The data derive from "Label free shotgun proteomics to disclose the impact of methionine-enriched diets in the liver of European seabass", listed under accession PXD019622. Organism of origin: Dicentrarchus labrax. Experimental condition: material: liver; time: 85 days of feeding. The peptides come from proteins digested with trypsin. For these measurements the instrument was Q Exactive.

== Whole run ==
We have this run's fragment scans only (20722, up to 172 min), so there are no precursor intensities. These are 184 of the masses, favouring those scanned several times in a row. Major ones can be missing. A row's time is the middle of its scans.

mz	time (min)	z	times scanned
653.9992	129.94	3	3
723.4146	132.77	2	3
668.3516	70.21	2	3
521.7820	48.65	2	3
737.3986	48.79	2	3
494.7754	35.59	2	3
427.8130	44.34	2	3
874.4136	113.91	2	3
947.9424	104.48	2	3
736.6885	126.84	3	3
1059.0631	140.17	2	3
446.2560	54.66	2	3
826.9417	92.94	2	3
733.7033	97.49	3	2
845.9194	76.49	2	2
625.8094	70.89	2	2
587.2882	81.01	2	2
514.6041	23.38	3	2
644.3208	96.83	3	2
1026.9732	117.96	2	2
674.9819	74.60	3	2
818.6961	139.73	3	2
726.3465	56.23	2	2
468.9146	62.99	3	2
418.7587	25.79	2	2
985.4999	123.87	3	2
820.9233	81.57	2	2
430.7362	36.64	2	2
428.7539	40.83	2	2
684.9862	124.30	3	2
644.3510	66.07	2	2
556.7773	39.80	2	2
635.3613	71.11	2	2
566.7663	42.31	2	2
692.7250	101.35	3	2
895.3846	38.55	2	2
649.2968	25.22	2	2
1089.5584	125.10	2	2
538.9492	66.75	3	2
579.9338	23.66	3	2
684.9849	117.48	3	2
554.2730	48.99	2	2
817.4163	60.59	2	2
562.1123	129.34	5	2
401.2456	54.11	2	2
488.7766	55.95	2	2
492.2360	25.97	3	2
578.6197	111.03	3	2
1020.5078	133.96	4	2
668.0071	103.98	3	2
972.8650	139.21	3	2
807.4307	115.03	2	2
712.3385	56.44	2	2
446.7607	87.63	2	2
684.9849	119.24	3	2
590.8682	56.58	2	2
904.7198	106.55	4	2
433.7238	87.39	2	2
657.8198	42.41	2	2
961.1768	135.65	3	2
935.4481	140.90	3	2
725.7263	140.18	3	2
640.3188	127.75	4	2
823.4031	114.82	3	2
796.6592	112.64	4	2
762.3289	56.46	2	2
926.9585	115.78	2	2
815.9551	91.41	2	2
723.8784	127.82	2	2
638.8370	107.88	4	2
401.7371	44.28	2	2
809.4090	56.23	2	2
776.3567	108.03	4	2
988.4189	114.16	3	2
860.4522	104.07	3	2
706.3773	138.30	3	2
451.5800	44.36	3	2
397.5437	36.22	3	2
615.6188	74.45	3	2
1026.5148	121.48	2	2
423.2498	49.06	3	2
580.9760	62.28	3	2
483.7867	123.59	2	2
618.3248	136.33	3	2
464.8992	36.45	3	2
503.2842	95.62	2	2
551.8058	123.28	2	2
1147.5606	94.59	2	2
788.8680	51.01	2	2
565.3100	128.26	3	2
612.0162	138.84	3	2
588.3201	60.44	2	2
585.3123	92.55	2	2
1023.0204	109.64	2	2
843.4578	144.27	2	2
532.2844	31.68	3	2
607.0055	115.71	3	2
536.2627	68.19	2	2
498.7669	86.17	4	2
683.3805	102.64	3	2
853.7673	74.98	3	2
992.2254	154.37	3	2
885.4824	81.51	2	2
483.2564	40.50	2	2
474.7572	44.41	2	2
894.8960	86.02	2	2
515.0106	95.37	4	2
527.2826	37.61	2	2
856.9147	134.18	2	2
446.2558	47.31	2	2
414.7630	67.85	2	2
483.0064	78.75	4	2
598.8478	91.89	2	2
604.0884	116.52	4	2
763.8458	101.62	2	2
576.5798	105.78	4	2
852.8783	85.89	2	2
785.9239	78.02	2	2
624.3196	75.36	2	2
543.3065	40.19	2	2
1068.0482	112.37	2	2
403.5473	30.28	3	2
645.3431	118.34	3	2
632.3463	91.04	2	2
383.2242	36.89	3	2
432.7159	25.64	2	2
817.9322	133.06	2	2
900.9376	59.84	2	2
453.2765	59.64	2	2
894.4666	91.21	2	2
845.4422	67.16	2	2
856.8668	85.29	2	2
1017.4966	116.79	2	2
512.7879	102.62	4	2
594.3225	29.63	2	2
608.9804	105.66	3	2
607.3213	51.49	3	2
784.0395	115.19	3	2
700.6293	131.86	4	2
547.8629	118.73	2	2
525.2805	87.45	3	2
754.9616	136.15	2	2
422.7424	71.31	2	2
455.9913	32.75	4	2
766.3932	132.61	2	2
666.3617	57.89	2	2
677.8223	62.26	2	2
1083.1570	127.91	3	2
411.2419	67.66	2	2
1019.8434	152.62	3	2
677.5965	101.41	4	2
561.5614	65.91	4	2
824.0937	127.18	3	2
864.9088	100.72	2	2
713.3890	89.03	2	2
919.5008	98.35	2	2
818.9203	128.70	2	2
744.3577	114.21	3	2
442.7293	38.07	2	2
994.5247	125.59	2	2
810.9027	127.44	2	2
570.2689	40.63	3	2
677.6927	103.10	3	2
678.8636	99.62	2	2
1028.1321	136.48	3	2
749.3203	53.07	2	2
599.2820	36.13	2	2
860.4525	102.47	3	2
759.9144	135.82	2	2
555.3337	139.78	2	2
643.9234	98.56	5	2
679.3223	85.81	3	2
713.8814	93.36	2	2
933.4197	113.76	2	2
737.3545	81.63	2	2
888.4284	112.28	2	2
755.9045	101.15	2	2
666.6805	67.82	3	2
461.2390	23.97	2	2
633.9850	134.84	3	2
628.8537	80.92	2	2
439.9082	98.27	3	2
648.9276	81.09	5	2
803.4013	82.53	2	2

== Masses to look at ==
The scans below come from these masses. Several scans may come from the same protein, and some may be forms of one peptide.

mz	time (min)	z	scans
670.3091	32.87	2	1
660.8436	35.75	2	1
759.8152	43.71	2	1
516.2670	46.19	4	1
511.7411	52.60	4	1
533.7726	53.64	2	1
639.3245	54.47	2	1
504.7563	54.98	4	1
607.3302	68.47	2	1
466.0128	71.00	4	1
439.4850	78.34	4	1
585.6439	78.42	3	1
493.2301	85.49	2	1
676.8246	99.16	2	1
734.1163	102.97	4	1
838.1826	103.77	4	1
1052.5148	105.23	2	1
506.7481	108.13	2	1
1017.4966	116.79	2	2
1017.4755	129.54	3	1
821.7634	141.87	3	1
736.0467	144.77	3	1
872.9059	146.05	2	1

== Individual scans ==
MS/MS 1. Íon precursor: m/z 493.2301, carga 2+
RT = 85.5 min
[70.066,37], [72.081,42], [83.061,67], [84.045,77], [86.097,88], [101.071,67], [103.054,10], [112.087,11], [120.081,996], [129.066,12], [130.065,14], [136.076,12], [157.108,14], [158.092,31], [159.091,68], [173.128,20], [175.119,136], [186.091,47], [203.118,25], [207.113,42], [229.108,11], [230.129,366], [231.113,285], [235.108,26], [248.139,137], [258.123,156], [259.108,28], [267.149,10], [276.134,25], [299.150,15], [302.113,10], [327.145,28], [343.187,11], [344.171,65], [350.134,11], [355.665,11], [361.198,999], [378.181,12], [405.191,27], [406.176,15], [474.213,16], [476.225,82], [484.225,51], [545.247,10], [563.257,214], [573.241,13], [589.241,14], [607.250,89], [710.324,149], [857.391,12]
Rank 1: QFFSDWR, 99%
Source protein: Macrophage-capping protein (A0A8C4ELK4)
Fragment assignments:
  84.05 imm. Q-NH3
  101.07 a1
  112.09 imm. R-NH3
  120.08 imm. F
  157.11 y1-H2O
  158.09 y1-NH3
  159.09 imm. W
  175.12 y1
  207.11 internal FS-CO
  235.11 internal FS
  248.14 a2
  258.12 b2-H2O
  259.11 b2-NH3
  276.13 b2
  302.11 internal DW
  343.19 y2-H2O
  344.17 y2-NH3
  350.13 internal FSD
  355.67 y5^2+
  361.20 y2
  405.19 b3-H2O
  406.18 b3-NH3
  476.23 y3
  484.23 parent-H2O^2+
  545.25 y4-H2O
  563.26 y4
  607.25 b5-H2O
  710.32 y5
  857.39 y6

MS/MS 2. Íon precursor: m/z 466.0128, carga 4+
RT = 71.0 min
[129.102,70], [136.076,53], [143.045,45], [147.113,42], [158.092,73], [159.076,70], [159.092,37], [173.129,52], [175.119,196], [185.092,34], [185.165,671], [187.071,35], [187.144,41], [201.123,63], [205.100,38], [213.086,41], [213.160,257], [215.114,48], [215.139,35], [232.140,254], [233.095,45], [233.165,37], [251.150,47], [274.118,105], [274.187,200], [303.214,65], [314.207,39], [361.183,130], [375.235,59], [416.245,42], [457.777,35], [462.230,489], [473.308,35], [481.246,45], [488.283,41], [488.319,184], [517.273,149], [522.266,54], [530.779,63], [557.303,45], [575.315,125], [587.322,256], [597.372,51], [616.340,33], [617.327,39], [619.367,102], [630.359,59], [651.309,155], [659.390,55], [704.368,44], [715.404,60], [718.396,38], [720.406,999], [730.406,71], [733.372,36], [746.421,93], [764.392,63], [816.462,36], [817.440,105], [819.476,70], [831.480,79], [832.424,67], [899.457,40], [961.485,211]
Rank 1: LVEVRPHINDLLTEGR, 99%
Source protein: Importin N-terminal domain-containing protein (A0A8C4GGJ0)
Fragment assignments:
  158.09 y1-NH3
  159.08 internal EG-CO
  175.12 y1
  185.17 a2
  187.07 internal EG
  187.14 internal LT-CO
  213.16 b2
  215.11 y2-NH3
  215.14 internal LT
  232.14 y2
  251.15 internal HI
  314.21 a3
  361.18 y3
  416.25 b7^2+
  462.23 y4
  557.30 y5-H2O
  575.32 y5
  587.32 b10^2+
  597.37 b5
  831.48 b7
  899.46 y8-H2O
Probable second peptide in the scan: LVTMLISR (2+), giving y3 375.24, y4 488.32, y6 720.41, y7 819.48

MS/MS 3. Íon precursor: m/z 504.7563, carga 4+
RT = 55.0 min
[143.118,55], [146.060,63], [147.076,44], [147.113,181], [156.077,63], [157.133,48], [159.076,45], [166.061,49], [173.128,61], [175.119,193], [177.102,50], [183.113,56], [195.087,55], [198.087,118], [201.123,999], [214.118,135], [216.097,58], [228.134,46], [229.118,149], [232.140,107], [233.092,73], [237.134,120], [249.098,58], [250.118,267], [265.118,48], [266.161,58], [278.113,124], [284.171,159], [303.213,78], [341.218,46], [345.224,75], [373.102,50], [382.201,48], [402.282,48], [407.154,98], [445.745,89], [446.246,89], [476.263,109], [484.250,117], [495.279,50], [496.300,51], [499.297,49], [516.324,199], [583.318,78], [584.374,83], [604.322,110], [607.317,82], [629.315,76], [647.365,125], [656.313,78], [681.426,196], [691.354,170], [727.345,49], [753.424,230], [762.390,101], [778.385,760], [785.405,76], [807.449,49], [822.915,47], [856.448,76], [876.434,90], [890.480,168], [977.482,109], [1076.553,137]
Rank 1: GGVASGFQHVVTNDMNVKR, 99%
Source protein: Macrophage-capping protein (A0A8C4ELK4)
Fragment assignments:
  175.12 y1
  214.12 b3
  303.21 y2
  402.28 y3
  499.30 y4-NH3
  516.32 y4
  647.37 y5
  762.39 y6
  785.41 y13-H2O^2+
  822.92 y14^2+
  876.43 y7
  977.48 y8
  1076.55 y9

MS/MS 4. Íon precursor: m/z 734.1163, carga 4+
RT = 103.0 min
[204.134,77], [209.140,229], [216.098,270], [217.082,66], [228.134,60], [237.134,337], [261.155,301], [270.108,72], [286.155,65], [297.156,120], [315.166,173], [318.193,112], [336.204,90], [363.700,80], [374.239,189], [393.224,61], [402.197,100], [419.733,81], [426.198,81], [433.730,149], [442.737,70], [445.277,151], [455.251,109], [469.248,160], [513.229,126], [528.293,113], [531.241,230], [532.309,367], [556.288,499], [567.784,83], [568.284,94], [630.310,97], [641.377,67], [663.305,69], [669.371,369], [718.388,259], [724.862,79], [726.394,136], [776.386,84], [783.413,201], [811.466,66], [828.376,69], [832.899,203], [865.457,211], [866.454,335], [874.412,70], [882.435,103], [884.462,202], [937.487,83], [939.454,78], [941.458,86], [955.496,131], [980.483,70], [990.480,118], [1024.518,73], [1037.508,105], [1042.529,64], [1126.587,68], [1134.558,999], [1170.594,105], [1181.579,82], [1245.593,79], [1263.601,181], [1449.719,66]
Rank 1: HVVGYLGGTASQVSEGKEPGDFWSALGGK, 99%
Source protein: Macrophage-capping protein (A0A8C4ELK4)
Fragment assignments:
  204.13 y2
  209.14 a2
  216.10 internal SQ
  217.08 internal SE
  228.13 internal QV
  237.13 b2
  261.16 y3
  270.11 internal PGD
  297.16 internal SQV-H2O
  315.17 internal SQV
  318.19 b3-H2O
  336.20 b3
  363.70 b7^2+
  374.24 y4
  393.22 b4
  402.20 internal SQVS
  433.73 b9-H2O^2+
  442.74 b9^2+
  445.28 y5
  469.25 b10-H2O^2+
  528.29 a5
  532.31 y6
  556.29 b5
  567.78 y11^2+
  568.28 y11^2+ isotope
  641.38 a6
  669.37 b6
  718.39 y7
  724.86 y14^2+
  726.39 b7
  783.41 b8
  832.90 y16^2+
  865.46 y8
  866.45 b9-H2O
  882.44 y17^2+
  884.46 b9
  937.49 b10-H2O
  955.50 b10
  980.48 y9
  1024.52 b11-H2O
  1037.51 y10
  1042.53 b11
  1134.56 y11
  1170.59 b12
  1245.59 y12-H2O
  1263.60 y12

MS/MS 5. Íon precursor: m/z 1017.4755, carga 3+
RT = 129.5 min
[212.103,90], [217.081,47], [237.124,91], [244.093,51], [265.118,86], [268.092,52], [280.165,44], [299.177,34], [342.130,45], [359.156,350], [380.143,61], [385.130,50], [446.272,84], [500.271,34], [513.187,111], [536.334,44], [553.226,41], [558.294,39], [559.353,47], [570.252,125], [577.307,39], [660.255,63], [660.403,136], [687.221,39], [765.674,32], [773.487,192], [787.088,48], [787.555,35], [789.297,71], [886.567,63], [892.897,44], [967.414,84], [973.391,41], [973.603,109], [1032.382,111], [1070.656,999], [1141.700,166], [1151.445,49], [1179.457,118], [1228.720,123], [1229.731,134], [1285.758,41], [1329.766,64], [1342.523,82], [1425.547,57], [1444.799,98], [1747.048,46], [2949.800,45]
Rank 1: SC[+57.0215]HQFEQDFYTYDTSAPSILTLTAVR, 99%
Source protein: Nodal modulator 1 (nomo, A0A8C4IBJ2)
Fragment assignments:
  217.08 internal DT
  237.12 internal YT-CO
  244.09 internal QD
  265.12 internal YT
  380.14 internal TYD
  385.13 b3
  446.27 y4
  513.19 b4
  559.35 y5
  660.26 b5
  660.40 y6
  773.49 y7
  789.30 b6
  886.57 y8
  973.60 y9
  1032.38 b8
  1070.66 y10
  1141.70 y11
  1179.46 b9
  1228.72 y12
  1229.73 y12 isotope
  1329.77 y13
  1342.52 b10
  1425.55 b11-H2O
  1444.80 y14

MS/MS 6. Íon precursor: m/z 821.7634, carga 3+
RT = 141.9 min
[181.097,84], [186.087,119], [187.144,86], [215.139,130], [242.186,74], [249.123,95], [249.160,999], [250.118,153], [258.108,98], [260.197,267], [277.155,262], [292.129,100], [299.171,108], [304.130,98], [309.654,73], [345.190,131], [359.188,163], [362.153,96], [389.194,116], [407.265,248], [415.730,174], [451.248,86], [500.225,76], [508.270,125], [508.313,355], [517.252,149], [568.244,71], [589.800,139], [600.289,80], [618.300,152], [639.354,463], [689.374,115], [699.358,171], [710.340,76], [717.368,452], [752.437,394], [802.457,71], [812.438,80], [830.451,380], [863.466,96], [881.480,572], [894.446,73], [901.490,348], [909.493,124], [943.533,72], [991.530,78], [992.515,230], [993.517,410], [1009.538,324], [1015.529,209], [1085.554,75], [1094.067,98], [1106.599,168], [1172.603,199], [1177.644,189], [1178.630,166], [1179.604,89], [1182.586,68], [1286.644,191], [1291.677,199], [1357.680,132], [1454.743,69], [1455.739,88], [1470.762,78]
Rank 1: YLPGPHQTVLANYQEIMTFLK, 99%
Source protein: Cytochrome P450 2J2 (A0A8C4HJK8)
Fragment assignments:
  186.09 internal AN
  242.19 y2-H2O
  249.12 internal TF
  249.16 a2
  258.11 internal QE
  260.20 y2
  277.16 b2
  292.13 internal YQ
  299.17 internal LAN
  389.19 internal PGPH
  407.27 y3
  508.31 y4
  517.25 internal PGPHQ
  618.30 internal PGPHQT
  639.35 y5
  752.44 y6
  863.47 y7-H2O
  881.48 y7
  894.45 b8
  991.53 y8-H2O
  992.52 y8-NH3
  993.52 b9
  1009.54 y8
  1085.55 y19-NH3^2+
  1094.07 y19^2+
  1106.60 b10
  1172.60 y9
  1177.64 b11
  1286.64 y10
  1291.68 b12
  1357.68 y11
  1454.74 b13
  1455.74 b13 isotope
  1470.76 y12

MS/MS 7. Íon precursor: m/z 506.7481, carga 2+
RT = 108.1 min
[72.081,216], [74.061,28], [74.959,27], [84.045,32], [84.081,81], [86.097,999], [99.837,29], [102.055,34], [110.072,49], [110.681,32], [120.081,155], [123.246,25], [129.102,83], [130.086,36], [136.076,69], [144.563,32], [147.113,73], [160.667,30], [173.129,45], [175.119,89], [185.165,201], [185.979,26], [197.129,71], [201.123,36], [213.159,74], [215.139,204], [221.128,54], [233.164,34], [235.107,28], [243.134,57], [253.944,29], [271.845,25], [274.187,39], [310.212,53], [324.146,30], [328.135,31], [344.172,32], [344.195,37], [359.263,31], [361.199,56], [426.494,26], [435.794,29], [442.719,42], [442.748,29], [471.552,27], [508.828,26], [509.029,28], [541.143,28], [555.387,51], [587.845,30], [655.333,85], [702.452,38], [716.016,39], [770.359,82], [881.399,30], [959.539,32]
Rank 1: LEDFFWR, 90%
Source protein: CMP-N-acetylneuraminate-beta-galactosamide-alpha-2,3-sialyltransferase 4 (st3gal4, A0A8C4GNI2)
Fragment assignments:
  84.05 imm. E-H2O
  86.10 imm. L/I
  102.06 imm. E
  120.08 imm. F
  175.12 y1
  215.14 a2
  243.13 b2
  344.17 y2-NH3
  361.20 y2
  655.33 y4
  770.36 y5
  881.40 y6-H2O

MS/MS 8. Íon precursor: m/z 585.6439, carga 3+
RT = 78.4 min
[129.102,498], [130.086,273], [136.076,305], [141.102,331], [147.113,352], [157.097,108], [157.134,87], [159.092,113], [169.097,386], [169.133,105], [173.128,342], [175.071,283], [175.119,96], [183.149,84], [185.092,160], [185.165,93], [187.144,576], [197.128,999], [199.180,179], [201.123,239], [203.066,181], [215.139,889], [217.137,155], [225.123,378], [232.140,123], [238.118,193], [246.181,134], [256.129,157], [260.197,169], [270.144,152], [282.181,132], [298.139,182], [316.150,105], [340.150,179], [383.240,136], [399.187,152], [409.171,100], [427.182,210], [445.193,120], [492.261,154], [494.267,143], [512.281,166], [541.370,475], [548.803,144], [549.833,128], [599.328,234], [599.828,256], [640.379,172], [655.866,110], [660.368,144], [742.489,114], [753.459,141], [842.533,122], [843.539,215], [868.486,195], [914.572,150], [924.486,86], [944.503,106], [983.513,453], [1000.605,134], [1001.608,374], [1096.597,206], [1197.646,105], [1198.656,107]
Rank 1: ELDSLTLDDIKEHVK, 99%
Source protein: 26S proteasome non-ATPase regulatory subunit 3 (psmd3, A0A8P4GKF3)
Fragment assignments:
  129.10 y1-H2O
  130.09 y1-NH3
  147.11 y1
  215.14 a2
  225.12 b2-H2O
  246.18 y2
  298.14 internal LDS-H2O
  316.15 internal LDS
  340.15 b3-H2O
  383.24 y3
  427.18 b4-H2O
  445.19 b4
  492.26 y8^2+
  494.27 y4-H2O
  512.28 y4
  548.80 y9^2+
  599.33 y10^2+
  599.83 y10^2+ isotope
  640.38 y5
  655.87 y11^2+
  753.46 y6
  868.49 y7
  983.51 y8
  1096.60 y9
  1197.65 y10
  1198.66 y10 isotope
Probable second peptide in the scan: APSATSIPAILK (2+), giving b2 169.10, b3 256.13, y2 260.20, y5 541.37, y8 842.53, y10 1000.61

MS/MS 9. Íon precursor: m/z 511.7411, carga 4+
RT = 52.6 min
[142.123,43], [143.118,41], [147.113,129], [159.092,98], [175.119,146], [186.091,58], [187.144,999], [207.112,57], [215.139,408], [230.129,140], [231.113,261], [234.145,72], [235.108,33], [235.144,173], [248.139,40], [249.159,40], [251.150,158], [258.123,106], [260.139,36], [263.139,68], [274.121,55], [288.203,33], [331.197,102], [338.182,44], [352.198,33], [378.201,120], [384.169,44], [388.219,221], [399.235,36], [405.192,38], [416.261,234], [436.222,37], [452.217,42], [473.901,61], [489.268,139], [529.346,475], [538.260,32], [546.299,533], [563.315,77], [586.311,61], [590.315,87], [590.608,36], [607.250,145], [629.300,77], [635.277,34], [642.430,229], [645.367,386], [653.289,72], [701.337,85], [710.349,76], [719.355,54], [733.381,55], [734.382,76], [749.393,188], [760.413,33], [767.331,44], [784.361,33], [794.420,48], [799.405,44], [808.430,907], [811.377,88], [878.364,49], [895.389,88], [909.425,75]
Rank 1: QFFSDWRDKDETTGPSK, 99%
Source protein: Macrophage-capping protein (A0A8C4ELK4)
Fragment assignments:
  147.11 y1
  159.09 imm. W
  234.15 y2
  248.14 a2
  258.12 b2-H2O
  331.20 y3
  388.22 y4
  405.19 b3-H2O
  473.90 y12^3+
  489.27 y5
  590.32 y6
  607.25 b5-H2O
  710.35 y12^2+
  719.36 y7
  811.38 y14^2+

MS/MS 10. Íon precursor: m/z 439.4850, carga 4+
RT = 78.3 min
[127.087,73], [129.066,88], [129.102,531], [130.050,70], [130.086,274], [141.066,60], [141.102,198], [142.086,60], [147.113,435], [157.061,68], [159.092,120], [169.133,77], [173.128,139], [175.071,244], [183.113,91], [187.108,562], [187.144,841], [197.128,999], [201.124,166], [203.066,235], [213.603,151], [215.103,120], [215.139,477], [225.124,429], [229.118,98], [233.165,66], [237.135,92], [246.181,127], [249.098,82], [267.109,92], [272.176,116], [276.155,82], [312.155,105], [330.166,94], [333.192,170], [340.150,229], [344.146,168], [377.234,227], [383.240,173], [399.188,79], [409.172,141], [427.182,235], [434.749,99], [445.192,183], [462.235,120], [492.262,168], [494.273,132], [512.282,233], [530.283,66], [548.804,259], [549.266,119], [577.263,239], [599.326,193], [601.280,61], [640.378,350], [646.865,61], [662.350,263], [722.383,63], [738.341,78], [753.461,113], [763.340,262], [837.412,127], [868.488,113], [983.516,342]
The same neutral mass as scan 8, in a different charge state and at about the same time. Shared peaks include that scan's y4, y5, y6, y7, y8, y8^2+, y9^2+ and y10^2+.
Rank 1: ELDSLTLDDIKEHVK, 99%
Source protein: 26S proteasome non-ATPase regulatory subunit 3 (psmd3, A0A8P4GKF3)
Fragment assignments:
  129.10 y1-H2O
  130.09 y1-NH3
  147.11 y1
  215.14 a2
  225.12 b2-H2O
  246.18 y2
  330.17 a3
  340.15 b3-H2O
  344.15 internal LDD
  377.23 y6^2+
  383.24 y3
  427.18 b4-H2O
  434.75 y7^2+
  445.19 b4
  492.26 y8^2+
  494.27 y4-H2O
  512.28 y4
  548.80 y9^2+
  599.33 y10^2+
  640.38 y5
  646.87 y11-H2O^2+
  753.46 y6
  868.49 y7
  983.52 y8

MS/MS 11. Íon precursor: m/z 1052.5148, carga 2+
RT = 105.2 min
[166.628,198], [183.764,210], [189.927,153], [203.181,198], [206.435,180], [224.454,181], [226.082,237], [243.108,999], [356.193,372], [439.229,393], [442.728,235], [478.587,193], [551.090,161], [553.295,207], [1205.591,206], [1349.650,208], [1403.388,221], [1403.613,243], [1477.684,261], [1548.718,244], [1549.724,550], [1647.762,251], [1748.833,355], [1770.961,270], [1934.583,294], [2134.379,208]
Rank 1: NQLTVAEAEYFDAVYKDK, 90%
Source protein: Sulfotransferase (LOC127373582, A0A8C4HRN8)
Fragment assignments:
  226.08 b2-NH3
  243.11 b2
  356.19 b3
  439.23 b4-H2O
  553.30 y4
  1477.68 y12
  1548.72 y13
  1748.83 y15

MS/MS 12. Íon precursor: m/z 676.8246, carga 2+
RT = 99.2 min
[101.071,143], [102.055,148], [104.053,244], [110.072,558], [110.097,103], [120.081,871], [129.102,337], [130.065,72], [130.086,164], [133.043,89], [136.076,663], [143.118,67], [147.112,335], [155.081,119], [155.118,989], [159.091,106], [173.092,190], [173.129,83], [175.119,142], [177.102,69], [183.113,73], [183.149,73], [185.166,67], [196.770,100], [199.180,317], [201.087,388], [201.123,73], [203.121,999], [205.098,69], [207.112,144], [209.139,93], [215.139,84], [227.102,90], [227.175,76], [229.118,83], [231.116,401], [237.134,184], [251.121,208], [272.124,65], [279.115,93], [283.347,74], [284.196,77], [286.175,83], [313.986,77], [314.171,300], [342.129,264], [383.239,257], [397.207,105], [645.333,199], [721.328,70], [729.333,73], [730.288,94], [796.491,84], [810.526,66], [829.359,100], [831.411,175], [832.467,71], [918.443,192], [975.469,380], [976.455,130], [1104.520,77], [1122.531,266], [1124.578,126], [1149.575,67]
Rank 1: VMFGSWFDHVK, 99%
Source protein: Sulfotransferase (LOC127373582, A0A8C4HRN8)
Fragment assignments:
  104.05 imm. M
  110.07 imm. H
  120.08 imm. F
  129.10 y1-H2O
  130.09 y1-NH3
  147.11 y1
  159.09 imm. W
  177.10 internal FG-CO
  203.12 a2
  205.10 internal FG
  209.14 internal HV-CO
  231.12 b2
  237.13 internal HV
  251.12 internal MF-CO
  279.12 internal MF
  383.24 y3
  645.33 y5
  831.41 y6
  918.44 y7
  975.47 y8
  1104.52 y9-H2O
  1122.53 y9

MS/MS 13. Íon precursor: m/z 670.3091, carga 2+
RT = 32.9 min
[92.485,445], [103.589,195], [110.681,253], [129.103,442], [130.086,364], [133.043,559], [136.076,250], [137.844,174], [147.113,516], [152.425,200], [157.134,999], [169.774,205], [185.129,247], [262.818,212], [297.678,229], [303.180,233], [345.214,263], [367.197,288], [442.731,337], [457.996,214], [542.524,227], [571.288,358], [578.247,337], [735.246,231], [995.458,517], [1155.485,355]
Rank 1: ALC[+57.0215]TGEHGFGYK, 90%
Source protein: Peptidyl-prolyl cis-trans isomerase (LOC127373105, A0A8C4HRW5)
Fragment assignments:
  129.10 y1-H2O
  130.09 y1-NH3
  133.04 imm. C(cam)
  136.08 imm. Y
  147.11 y1
  157.13 a2
  185.13 b2
  367.20 y3
  571.29 y5
  578.25 y10^2+
  995.46 y9
  1155.49 y10

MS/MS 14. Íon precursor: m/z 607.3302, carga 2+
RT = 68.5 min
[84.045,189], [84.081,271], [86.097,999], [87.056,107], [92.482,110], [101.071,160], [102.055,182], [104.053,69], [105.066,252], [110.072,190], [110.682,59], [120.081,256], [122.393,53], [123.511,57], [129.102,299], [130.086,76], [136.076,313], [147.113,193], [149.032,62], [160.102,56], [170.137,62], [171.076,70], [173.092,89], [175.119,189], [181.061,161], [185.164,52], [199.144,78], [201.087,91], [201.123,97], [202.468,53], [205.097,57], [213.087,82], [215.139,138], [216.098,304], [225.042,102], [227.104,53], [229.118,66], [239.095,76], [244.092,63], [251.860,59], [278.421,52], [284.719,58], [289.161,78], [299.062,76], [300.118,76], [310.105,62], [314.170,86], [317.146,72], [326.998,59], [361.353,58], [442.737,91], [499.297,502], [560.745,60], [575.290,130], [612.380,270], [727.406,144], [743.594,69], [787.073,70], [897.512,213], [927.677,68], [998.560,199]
Rank 1: SQTGLDIPLNR, 99%
Source protein: NAD kinase 2, mitochondrial (nadk2, A0A8P4GBN0)
Fragment assignments:
  84.05 imm. Q-NH3
  86.10 imm. L/I
  87.06 imm. N
  101.07 imm. Q
  175.12 y1
  216.10 b2
  289.16 y2
  300.12 b3-NH3
  317.15 b3
  499.30 y4
  612.38 y5
  727.41 y6
  897.51 y8
  998.56 y9

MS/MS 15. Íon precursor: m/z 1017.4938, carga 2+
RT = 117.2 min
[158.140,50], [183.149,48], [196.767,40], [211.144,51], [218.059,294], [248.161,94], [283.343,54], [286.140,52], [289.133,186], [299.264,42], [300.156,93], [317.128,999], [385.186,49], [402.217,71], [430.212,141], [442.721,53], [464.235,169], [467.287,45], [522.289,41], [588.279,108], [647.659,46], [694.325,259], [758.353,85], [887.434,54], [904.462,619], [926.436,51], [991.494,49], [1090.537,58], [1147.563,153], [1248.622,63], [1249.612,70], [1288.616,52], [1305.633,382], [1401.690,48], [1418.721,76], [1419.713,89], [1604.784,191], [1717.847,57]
Rank 1: C[+57.0215]GVIGEIGTGWPITESETK, 99%
Source protein: N-acetyltaurine hydrolase (A0A8C4HB12)
Fragment assignments:
  183.15 internal PI-CO
  211.14 internal PI
  218.06 b2
  248.16 y2
  289.13 a3
  300.16 internal IGE
  317.13 b3
  402.22 a4
  430.21 b4
  464.24 y4
  694.33 y6
  887.43 b9
  904.46 y8
  926.44 b10-H2O
  1090.54 y9
  1147.56 y10
  1288.62 y12-NH3
  1305.63 y12
  1401.69 y13-NH3
  1418.72 y13
  1419.71 y13 isotope
  1604.78 y15

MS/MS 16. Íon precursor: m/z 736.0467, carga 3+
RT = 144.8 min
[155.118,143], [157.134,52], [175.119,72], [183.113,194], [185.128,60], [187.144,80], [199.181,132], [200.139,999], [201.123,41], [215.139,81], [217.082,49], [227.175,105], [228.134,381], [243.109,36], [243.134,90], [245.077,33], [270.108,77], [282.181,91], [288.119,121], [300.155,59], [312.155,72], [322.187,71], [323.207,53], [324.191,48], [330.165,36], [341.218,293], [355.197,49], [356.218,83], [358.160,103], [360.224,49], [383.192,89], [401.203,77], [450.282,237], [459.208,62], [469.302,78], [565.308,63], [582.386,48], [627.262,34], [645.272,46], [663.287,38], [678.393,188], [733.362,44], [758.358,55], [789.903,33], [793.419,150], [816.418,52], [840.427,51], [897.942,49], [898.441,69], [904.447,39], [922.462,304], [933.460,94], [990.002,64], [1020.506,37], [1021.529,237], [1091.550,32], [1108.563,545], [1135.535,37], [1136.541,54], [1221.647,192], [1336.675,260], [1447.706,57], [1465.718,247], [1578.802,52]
Rank 1: no peptide assigned

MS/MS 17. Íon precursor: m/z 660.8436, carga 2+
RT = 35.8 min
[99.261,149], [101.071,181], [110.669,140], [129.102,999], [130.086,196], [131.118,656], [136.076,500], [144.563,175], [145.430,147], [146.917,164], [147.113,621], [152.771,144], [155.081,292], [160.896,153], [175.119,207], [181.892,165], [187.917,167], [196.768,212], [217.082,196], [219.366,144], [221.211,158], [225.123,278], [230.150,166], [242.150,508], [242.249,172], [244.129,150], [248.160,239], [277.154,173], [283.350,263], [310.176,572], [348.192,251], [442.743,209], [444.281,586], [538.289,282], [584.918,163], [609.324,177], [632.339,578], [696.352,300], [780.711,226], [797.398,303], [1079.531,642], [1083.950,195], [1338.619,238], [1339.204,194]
Rank 1: LQGPQTSAEVYK, 99%
Source protein: Glycerol-3-phosphate dehydrogenase [NAD(+)] (A0A8C4IU65)
Fragment assignments:
  101.07 imm. Q
  129.10 y1-H2O
  130.09 y1-NH3
  136.08 imm. Y
  147.11 y1
  225.12 b2-NH3
  242.15 b2
  310.18 y2
  538.29 y4
  609.32 y5
  696.35 y6
  797.40 y7
  1079.53 y10

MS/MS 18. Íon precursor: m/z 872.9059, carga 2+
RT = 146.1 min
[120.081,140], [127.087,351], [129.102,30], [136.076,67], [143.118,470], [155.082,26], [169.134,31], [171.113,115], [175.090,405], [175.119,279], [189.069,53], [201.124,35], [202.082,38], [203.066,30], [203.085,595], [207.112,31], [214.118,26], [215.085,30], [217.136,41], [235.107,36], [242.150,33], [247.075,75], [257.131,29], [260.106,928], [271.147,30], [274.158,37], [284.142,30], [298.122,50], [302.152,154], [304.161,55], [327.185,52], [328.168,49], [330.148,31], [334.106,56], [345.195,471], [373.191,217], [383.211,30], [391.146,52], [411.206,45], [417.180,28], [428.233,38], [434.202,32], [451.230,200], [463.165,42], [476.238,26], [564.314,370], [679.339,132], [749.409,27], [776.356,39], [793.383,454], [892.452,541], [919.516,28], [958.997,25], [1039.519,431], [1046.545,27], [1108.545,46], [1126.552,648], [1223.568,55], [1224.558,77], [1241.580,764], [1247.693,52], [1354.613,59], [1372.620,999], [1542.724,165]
Rank 1: unidentified

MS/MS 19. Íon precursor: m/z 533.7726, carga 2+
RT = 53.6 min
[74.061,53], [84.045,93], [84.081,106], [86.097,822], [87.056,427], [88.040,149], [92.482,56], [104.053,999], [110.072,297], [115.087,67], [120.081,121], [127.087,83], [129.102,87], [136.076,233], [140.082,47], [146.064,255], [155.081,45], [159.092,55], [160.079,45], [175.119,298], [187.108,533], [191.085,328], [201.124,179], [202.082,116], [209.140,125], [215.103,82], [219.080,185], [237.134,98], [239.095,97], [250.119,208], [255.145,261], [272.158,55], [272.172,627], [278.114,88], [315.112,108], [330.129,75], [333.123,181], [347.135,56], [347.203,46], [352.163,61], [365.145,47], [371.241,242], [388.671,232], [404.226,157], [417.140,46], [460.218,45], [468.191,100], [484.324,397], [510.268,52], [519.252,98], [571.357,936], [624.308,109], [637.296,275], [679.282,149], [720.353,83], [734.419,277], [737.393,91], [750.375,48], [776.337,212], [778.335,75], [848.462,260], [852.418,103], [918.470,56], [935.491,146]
Rank 1: MSNYSLVPR, 99%
Source protein: Sulfotransferase (LOC127373582, A0A8C4HRN8)
Fragment assignments:
  86.10 imm. L/I
  87.06 imm. N
  104.05 imm. M
  136.08 imm. Y
  175.12 y1
  191.09 a2
  201.12 internal SL
  202.08 internal SN
  219.08 b2
  250.12 internal NY-CO
  255.15 y2-NH3
  272.17 y2
  278.11 internal NY
  315.11 b3-H2O
  333.12 b3
  347.14 internal SNY-H2O
  365.15 internal SNY
  371.24 y3
  484.32 y4
  571.36 y5
  679.28 b6-NH3
  734.42 y6
  848.46 y7
  918.47 y8-NH3
  935.49 y8
Probable second peptide in the scan: HVDIGDLAPC[+57.0215]DTQR (3+), giving b2 237.13, b3 352.16, y3 404.23, y4 519.25, b6 637.30, b7 750.38, y6 776.34

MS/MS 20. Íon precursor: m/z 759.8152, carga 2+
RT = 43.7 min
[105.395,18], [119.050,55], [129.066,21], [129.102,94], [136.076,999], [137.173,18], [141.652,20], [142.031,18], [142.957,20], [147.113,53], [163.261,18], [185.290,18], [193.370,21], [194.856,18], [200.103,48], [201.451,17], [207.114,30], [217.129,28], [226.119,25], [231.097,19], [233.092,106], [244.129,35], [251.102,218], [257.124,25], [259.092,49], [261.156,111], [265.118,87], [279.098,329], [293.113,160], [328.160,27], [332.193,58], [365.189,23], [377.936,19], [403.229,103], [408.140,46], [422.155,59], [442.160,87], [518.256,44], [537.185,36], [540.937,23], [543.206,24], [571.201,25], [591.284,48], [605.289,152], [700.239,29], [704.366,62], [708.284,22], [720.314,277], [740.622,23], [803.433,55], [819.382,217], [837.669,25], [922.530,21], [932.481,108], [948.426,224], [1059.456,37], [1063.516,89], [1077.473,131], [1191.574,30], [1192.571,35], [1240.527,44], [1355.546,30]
Rank 1: not identified

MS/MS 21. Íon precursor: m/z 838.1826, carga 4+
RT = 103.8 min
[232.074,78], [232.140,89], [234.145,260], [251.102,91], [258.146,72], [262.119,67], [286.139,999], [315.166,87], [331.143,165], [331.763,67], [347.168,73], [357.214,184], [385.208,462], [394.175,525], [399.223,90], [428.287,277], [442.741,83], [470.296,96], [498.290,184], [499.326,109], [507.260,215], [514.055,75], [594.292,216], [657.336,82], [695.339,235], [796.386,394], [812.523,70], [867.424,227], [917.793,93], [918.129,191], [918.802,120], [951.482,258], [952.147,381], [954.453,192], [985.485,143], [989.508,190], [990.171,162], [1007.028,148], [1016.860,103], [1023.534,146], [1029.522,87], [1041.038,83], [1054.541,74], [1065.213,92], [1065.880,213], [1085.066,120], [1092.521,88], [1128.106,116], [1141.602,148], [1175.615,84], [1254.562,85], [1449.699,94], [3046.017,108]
Rank 1: GVEVLTGMSRPVQLSDRETLLNSATTSLC[+57.0215]SK, 99%
Source protein: T-complex protein 1 subunit delta (cct4, A0A8C4GZ95)
Fragment assignments:
  234.15 y2
  258.15 a3
  286.14 b3
  315.17 internal LNS
  357.21 a4
  385.21 b4
  394.18 y3
  470.30 a5
  498.29 b5
  507.26 y4
  594.29 y5
  695.34 y6
  796.39 y7
  867.42 y8
  917.79 y25^3+
  918.13 y25^3+ isotope
  951.48 y26^3+
  954.45 y9
  989.51 y18-H2O^2+
  1065.21 y29^3+
  1085.07 b20^2+
  1141.60 b21^2+

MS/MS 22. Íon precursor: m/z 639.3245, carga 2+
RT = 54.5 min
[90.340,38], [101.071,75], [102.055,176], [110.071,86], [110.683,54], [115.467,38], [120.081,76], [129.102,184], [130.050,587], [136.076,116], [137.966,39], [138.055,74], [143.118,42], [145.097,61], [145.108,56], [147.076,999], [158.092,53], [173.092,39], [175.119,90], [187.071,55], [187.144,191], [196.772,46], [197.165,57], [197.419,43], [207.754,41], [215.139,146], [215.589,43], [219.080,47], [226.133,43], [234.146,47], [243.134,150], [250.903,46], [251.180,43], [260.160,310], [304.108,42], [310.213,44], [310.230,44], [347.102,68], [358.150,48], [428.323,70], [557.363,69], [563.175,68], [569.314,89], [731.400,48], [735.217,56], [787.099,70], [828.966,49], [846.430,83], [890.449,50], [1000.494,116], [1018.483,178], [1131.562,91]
Rank 1: KITITDC[+57.0215]GELQ, 90%
Source protein: Peptidyl-prolyl cis-trans isomerase (LOC127373105, A0A8C4HRW5)
Fragment assignments:
  101.07 imm. Q
  102.06 imm. E
  130.05 y1-NH3
  147.08 y1
  187.07 internal GE
  187.14 internal IT-CO
  215.14 internal IT
  243.13 y2-NH3
  260.16 y2
  347.10 internal C[+57.0215]GE
  557.36 b5
  1018.48 b9
  1131.56 b10

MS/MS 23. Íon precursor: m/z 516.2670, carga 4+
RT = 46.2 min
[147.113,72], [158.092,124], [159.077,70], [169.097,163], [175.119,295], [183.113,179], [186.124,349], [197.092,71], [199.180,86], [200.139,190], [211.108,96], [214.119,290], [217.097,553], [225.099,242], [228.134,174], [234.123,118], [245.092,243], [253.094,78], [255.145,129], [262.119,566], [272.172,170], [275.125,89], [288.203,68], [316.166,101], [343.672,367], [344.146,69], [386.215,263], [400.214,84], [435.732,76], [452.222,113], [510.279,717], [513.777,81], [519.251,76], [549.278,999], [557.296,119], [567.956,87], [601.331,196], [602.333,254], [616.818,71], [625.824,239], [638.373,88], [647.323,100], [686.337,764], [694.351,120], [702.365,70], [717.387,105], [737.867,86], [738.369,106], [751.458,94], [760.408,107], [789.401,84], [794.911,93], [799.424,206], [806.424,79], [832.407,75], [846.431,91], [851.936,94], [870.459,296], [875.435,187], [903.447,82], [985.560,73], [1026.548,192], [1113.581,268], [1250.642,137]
Rank 1: FNVNLSHHSGVALHYNPR, 99%
Source protein: Galectin (LOC127362363, A0A8C4DDN3)
Fragment assignments:
  158.09 y1-NH3
  175.12 y1
  186.12 internal NV-CO
  214.12 internal NV
  225.10 internal SH
  234.12 a2
  245.09 b2-NH3
  255.15 y2-NH3
  262.12 b2
  272.17 y2
  275.13 internal HH
  343.67 y5^2+
  386.22 y3
  400.21 y6^2+
  435.73 y7^2+
  513.78 y9^2+
  549.28 y4
  557.30 y10^2+
  567.96 y15^3+
  616.82 y11-H2O^2+
  625.82 y11^2+
  686.34 y5
  694.35 y12^2+
  737.87 y13^2+
  738.37 y13^2+ isotope
  799.42 y6
  870.46 y7
  1026.55 y9
  1113.58 y10
  1250.64 y11
Probable second peptide in the scan: LNAMYDHTMYALKPTHR (4+), giving b2 228.13, y4 510.28, y5 638.37, y6 751.46, y8 985.56

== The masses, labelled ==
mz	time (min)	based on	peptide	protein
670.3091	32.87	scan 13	ALC[+57.0215]TGEHGFGYK	Peptidyl-prolyl cis-trans isomerase (A0A8C4HRW5)
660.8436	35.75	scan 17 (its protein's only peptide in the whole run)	LQGPQTSAEVYK	Glycerol-3-phosphate dehydrogenase [NAD(+)] (A0A8C4IU65) (rests on one peptide)
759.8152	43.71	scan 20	not assigned	-
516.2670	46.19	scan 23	FNVNLSHHSGVALHYNPR	Galectin (A0A8C4DDN3)
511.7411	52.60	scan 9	QFFSDWRDKDETTGPSK	Macrophage-capping protein (A0A8C4ELK4)
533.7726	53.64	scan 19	MSNYSLVPR	Sulfotransferase (A0A8C4HRN8)
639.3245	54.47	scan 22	KITITDC[+57.0215]GELQ	Peptidyl-prolyl cis-trans isomerase (A0A8C4HRW5)
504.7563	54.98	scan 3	GGVASGFQHVVTNDMNVKR	Macrophage-capping protein (A0A8C4ELK4)
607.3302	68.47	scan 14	SQTGLDIPLNR	nadk2
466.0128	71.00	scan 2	LVEVRPHINDLLTEGR	Importin N-terminal domain-containing protein (A0A8C4GGJ0)
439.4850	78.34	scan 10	ELDSLTLDDIKEHVK	psmd3
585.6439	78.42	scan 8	ELDSLTLDDIKEHVK	psmd3
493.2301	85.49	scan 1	QFFSDWR	Macrophage-capping protein (A0A8C4ELK4)
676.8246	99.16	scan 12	VMFGSWFDHVK	Sulfotransferase (A0A8C4HRN8)
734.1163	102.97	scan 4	HVVGYLGGTASQVSEGKEPGDFWSALGGK	Macrophage-capping protein (A0A8C4ELK4)
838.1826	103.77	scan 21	GVEVLTGMSRPVQLSDRETLLNSATTSLC[+57.0215]SK	cct4
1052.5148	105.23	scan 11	NQLTVAEAEYFDAVYKDK	Sulfotransferase (A0A8C4HRN8)
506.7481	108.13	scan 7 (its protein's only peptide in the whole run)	LEDFFWR	st3gal4 (rests on one peptide)
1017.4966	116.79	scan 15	C[+57.0215]GVIGEIGTGWPITESETK	N-acetyltaurine hydrolase (A0A8C4HB12)
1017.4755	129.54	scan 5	SC[+57.0215]HQFEQDFYTYDTSAPSILTLTAVR	nomo
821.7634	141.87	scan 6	YLPGPHQTVLANYQEIMTFLK	Cytochrome P450 2J2 (A0A8C4HJK8)
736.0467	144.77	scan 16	not assigned	-
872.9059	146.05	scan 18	not assigned	-

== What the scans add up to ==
- Scans 1, 3, 4 and 9: 4 peptides of Macrophage-capping protein (A0A8C4ELK4). These scans cover residues 114-132, 340-356 and 571-599 of its 727 residues.
- Scans 11, 12 and 19: 3 peptides of Sulfotransferase (LOC127373582, A0A8C4HRN8). These scans cover residues 160-170, 230-238 and 259-276 of its 287 residues.
- Scans 13 and 22: 2 peptides of Peptidyl-prolyl cis-trans isomerase (LOC127373105, A0A8C4HRW5). These scans cover residues 68-79 and 185-195 of its 195 residues.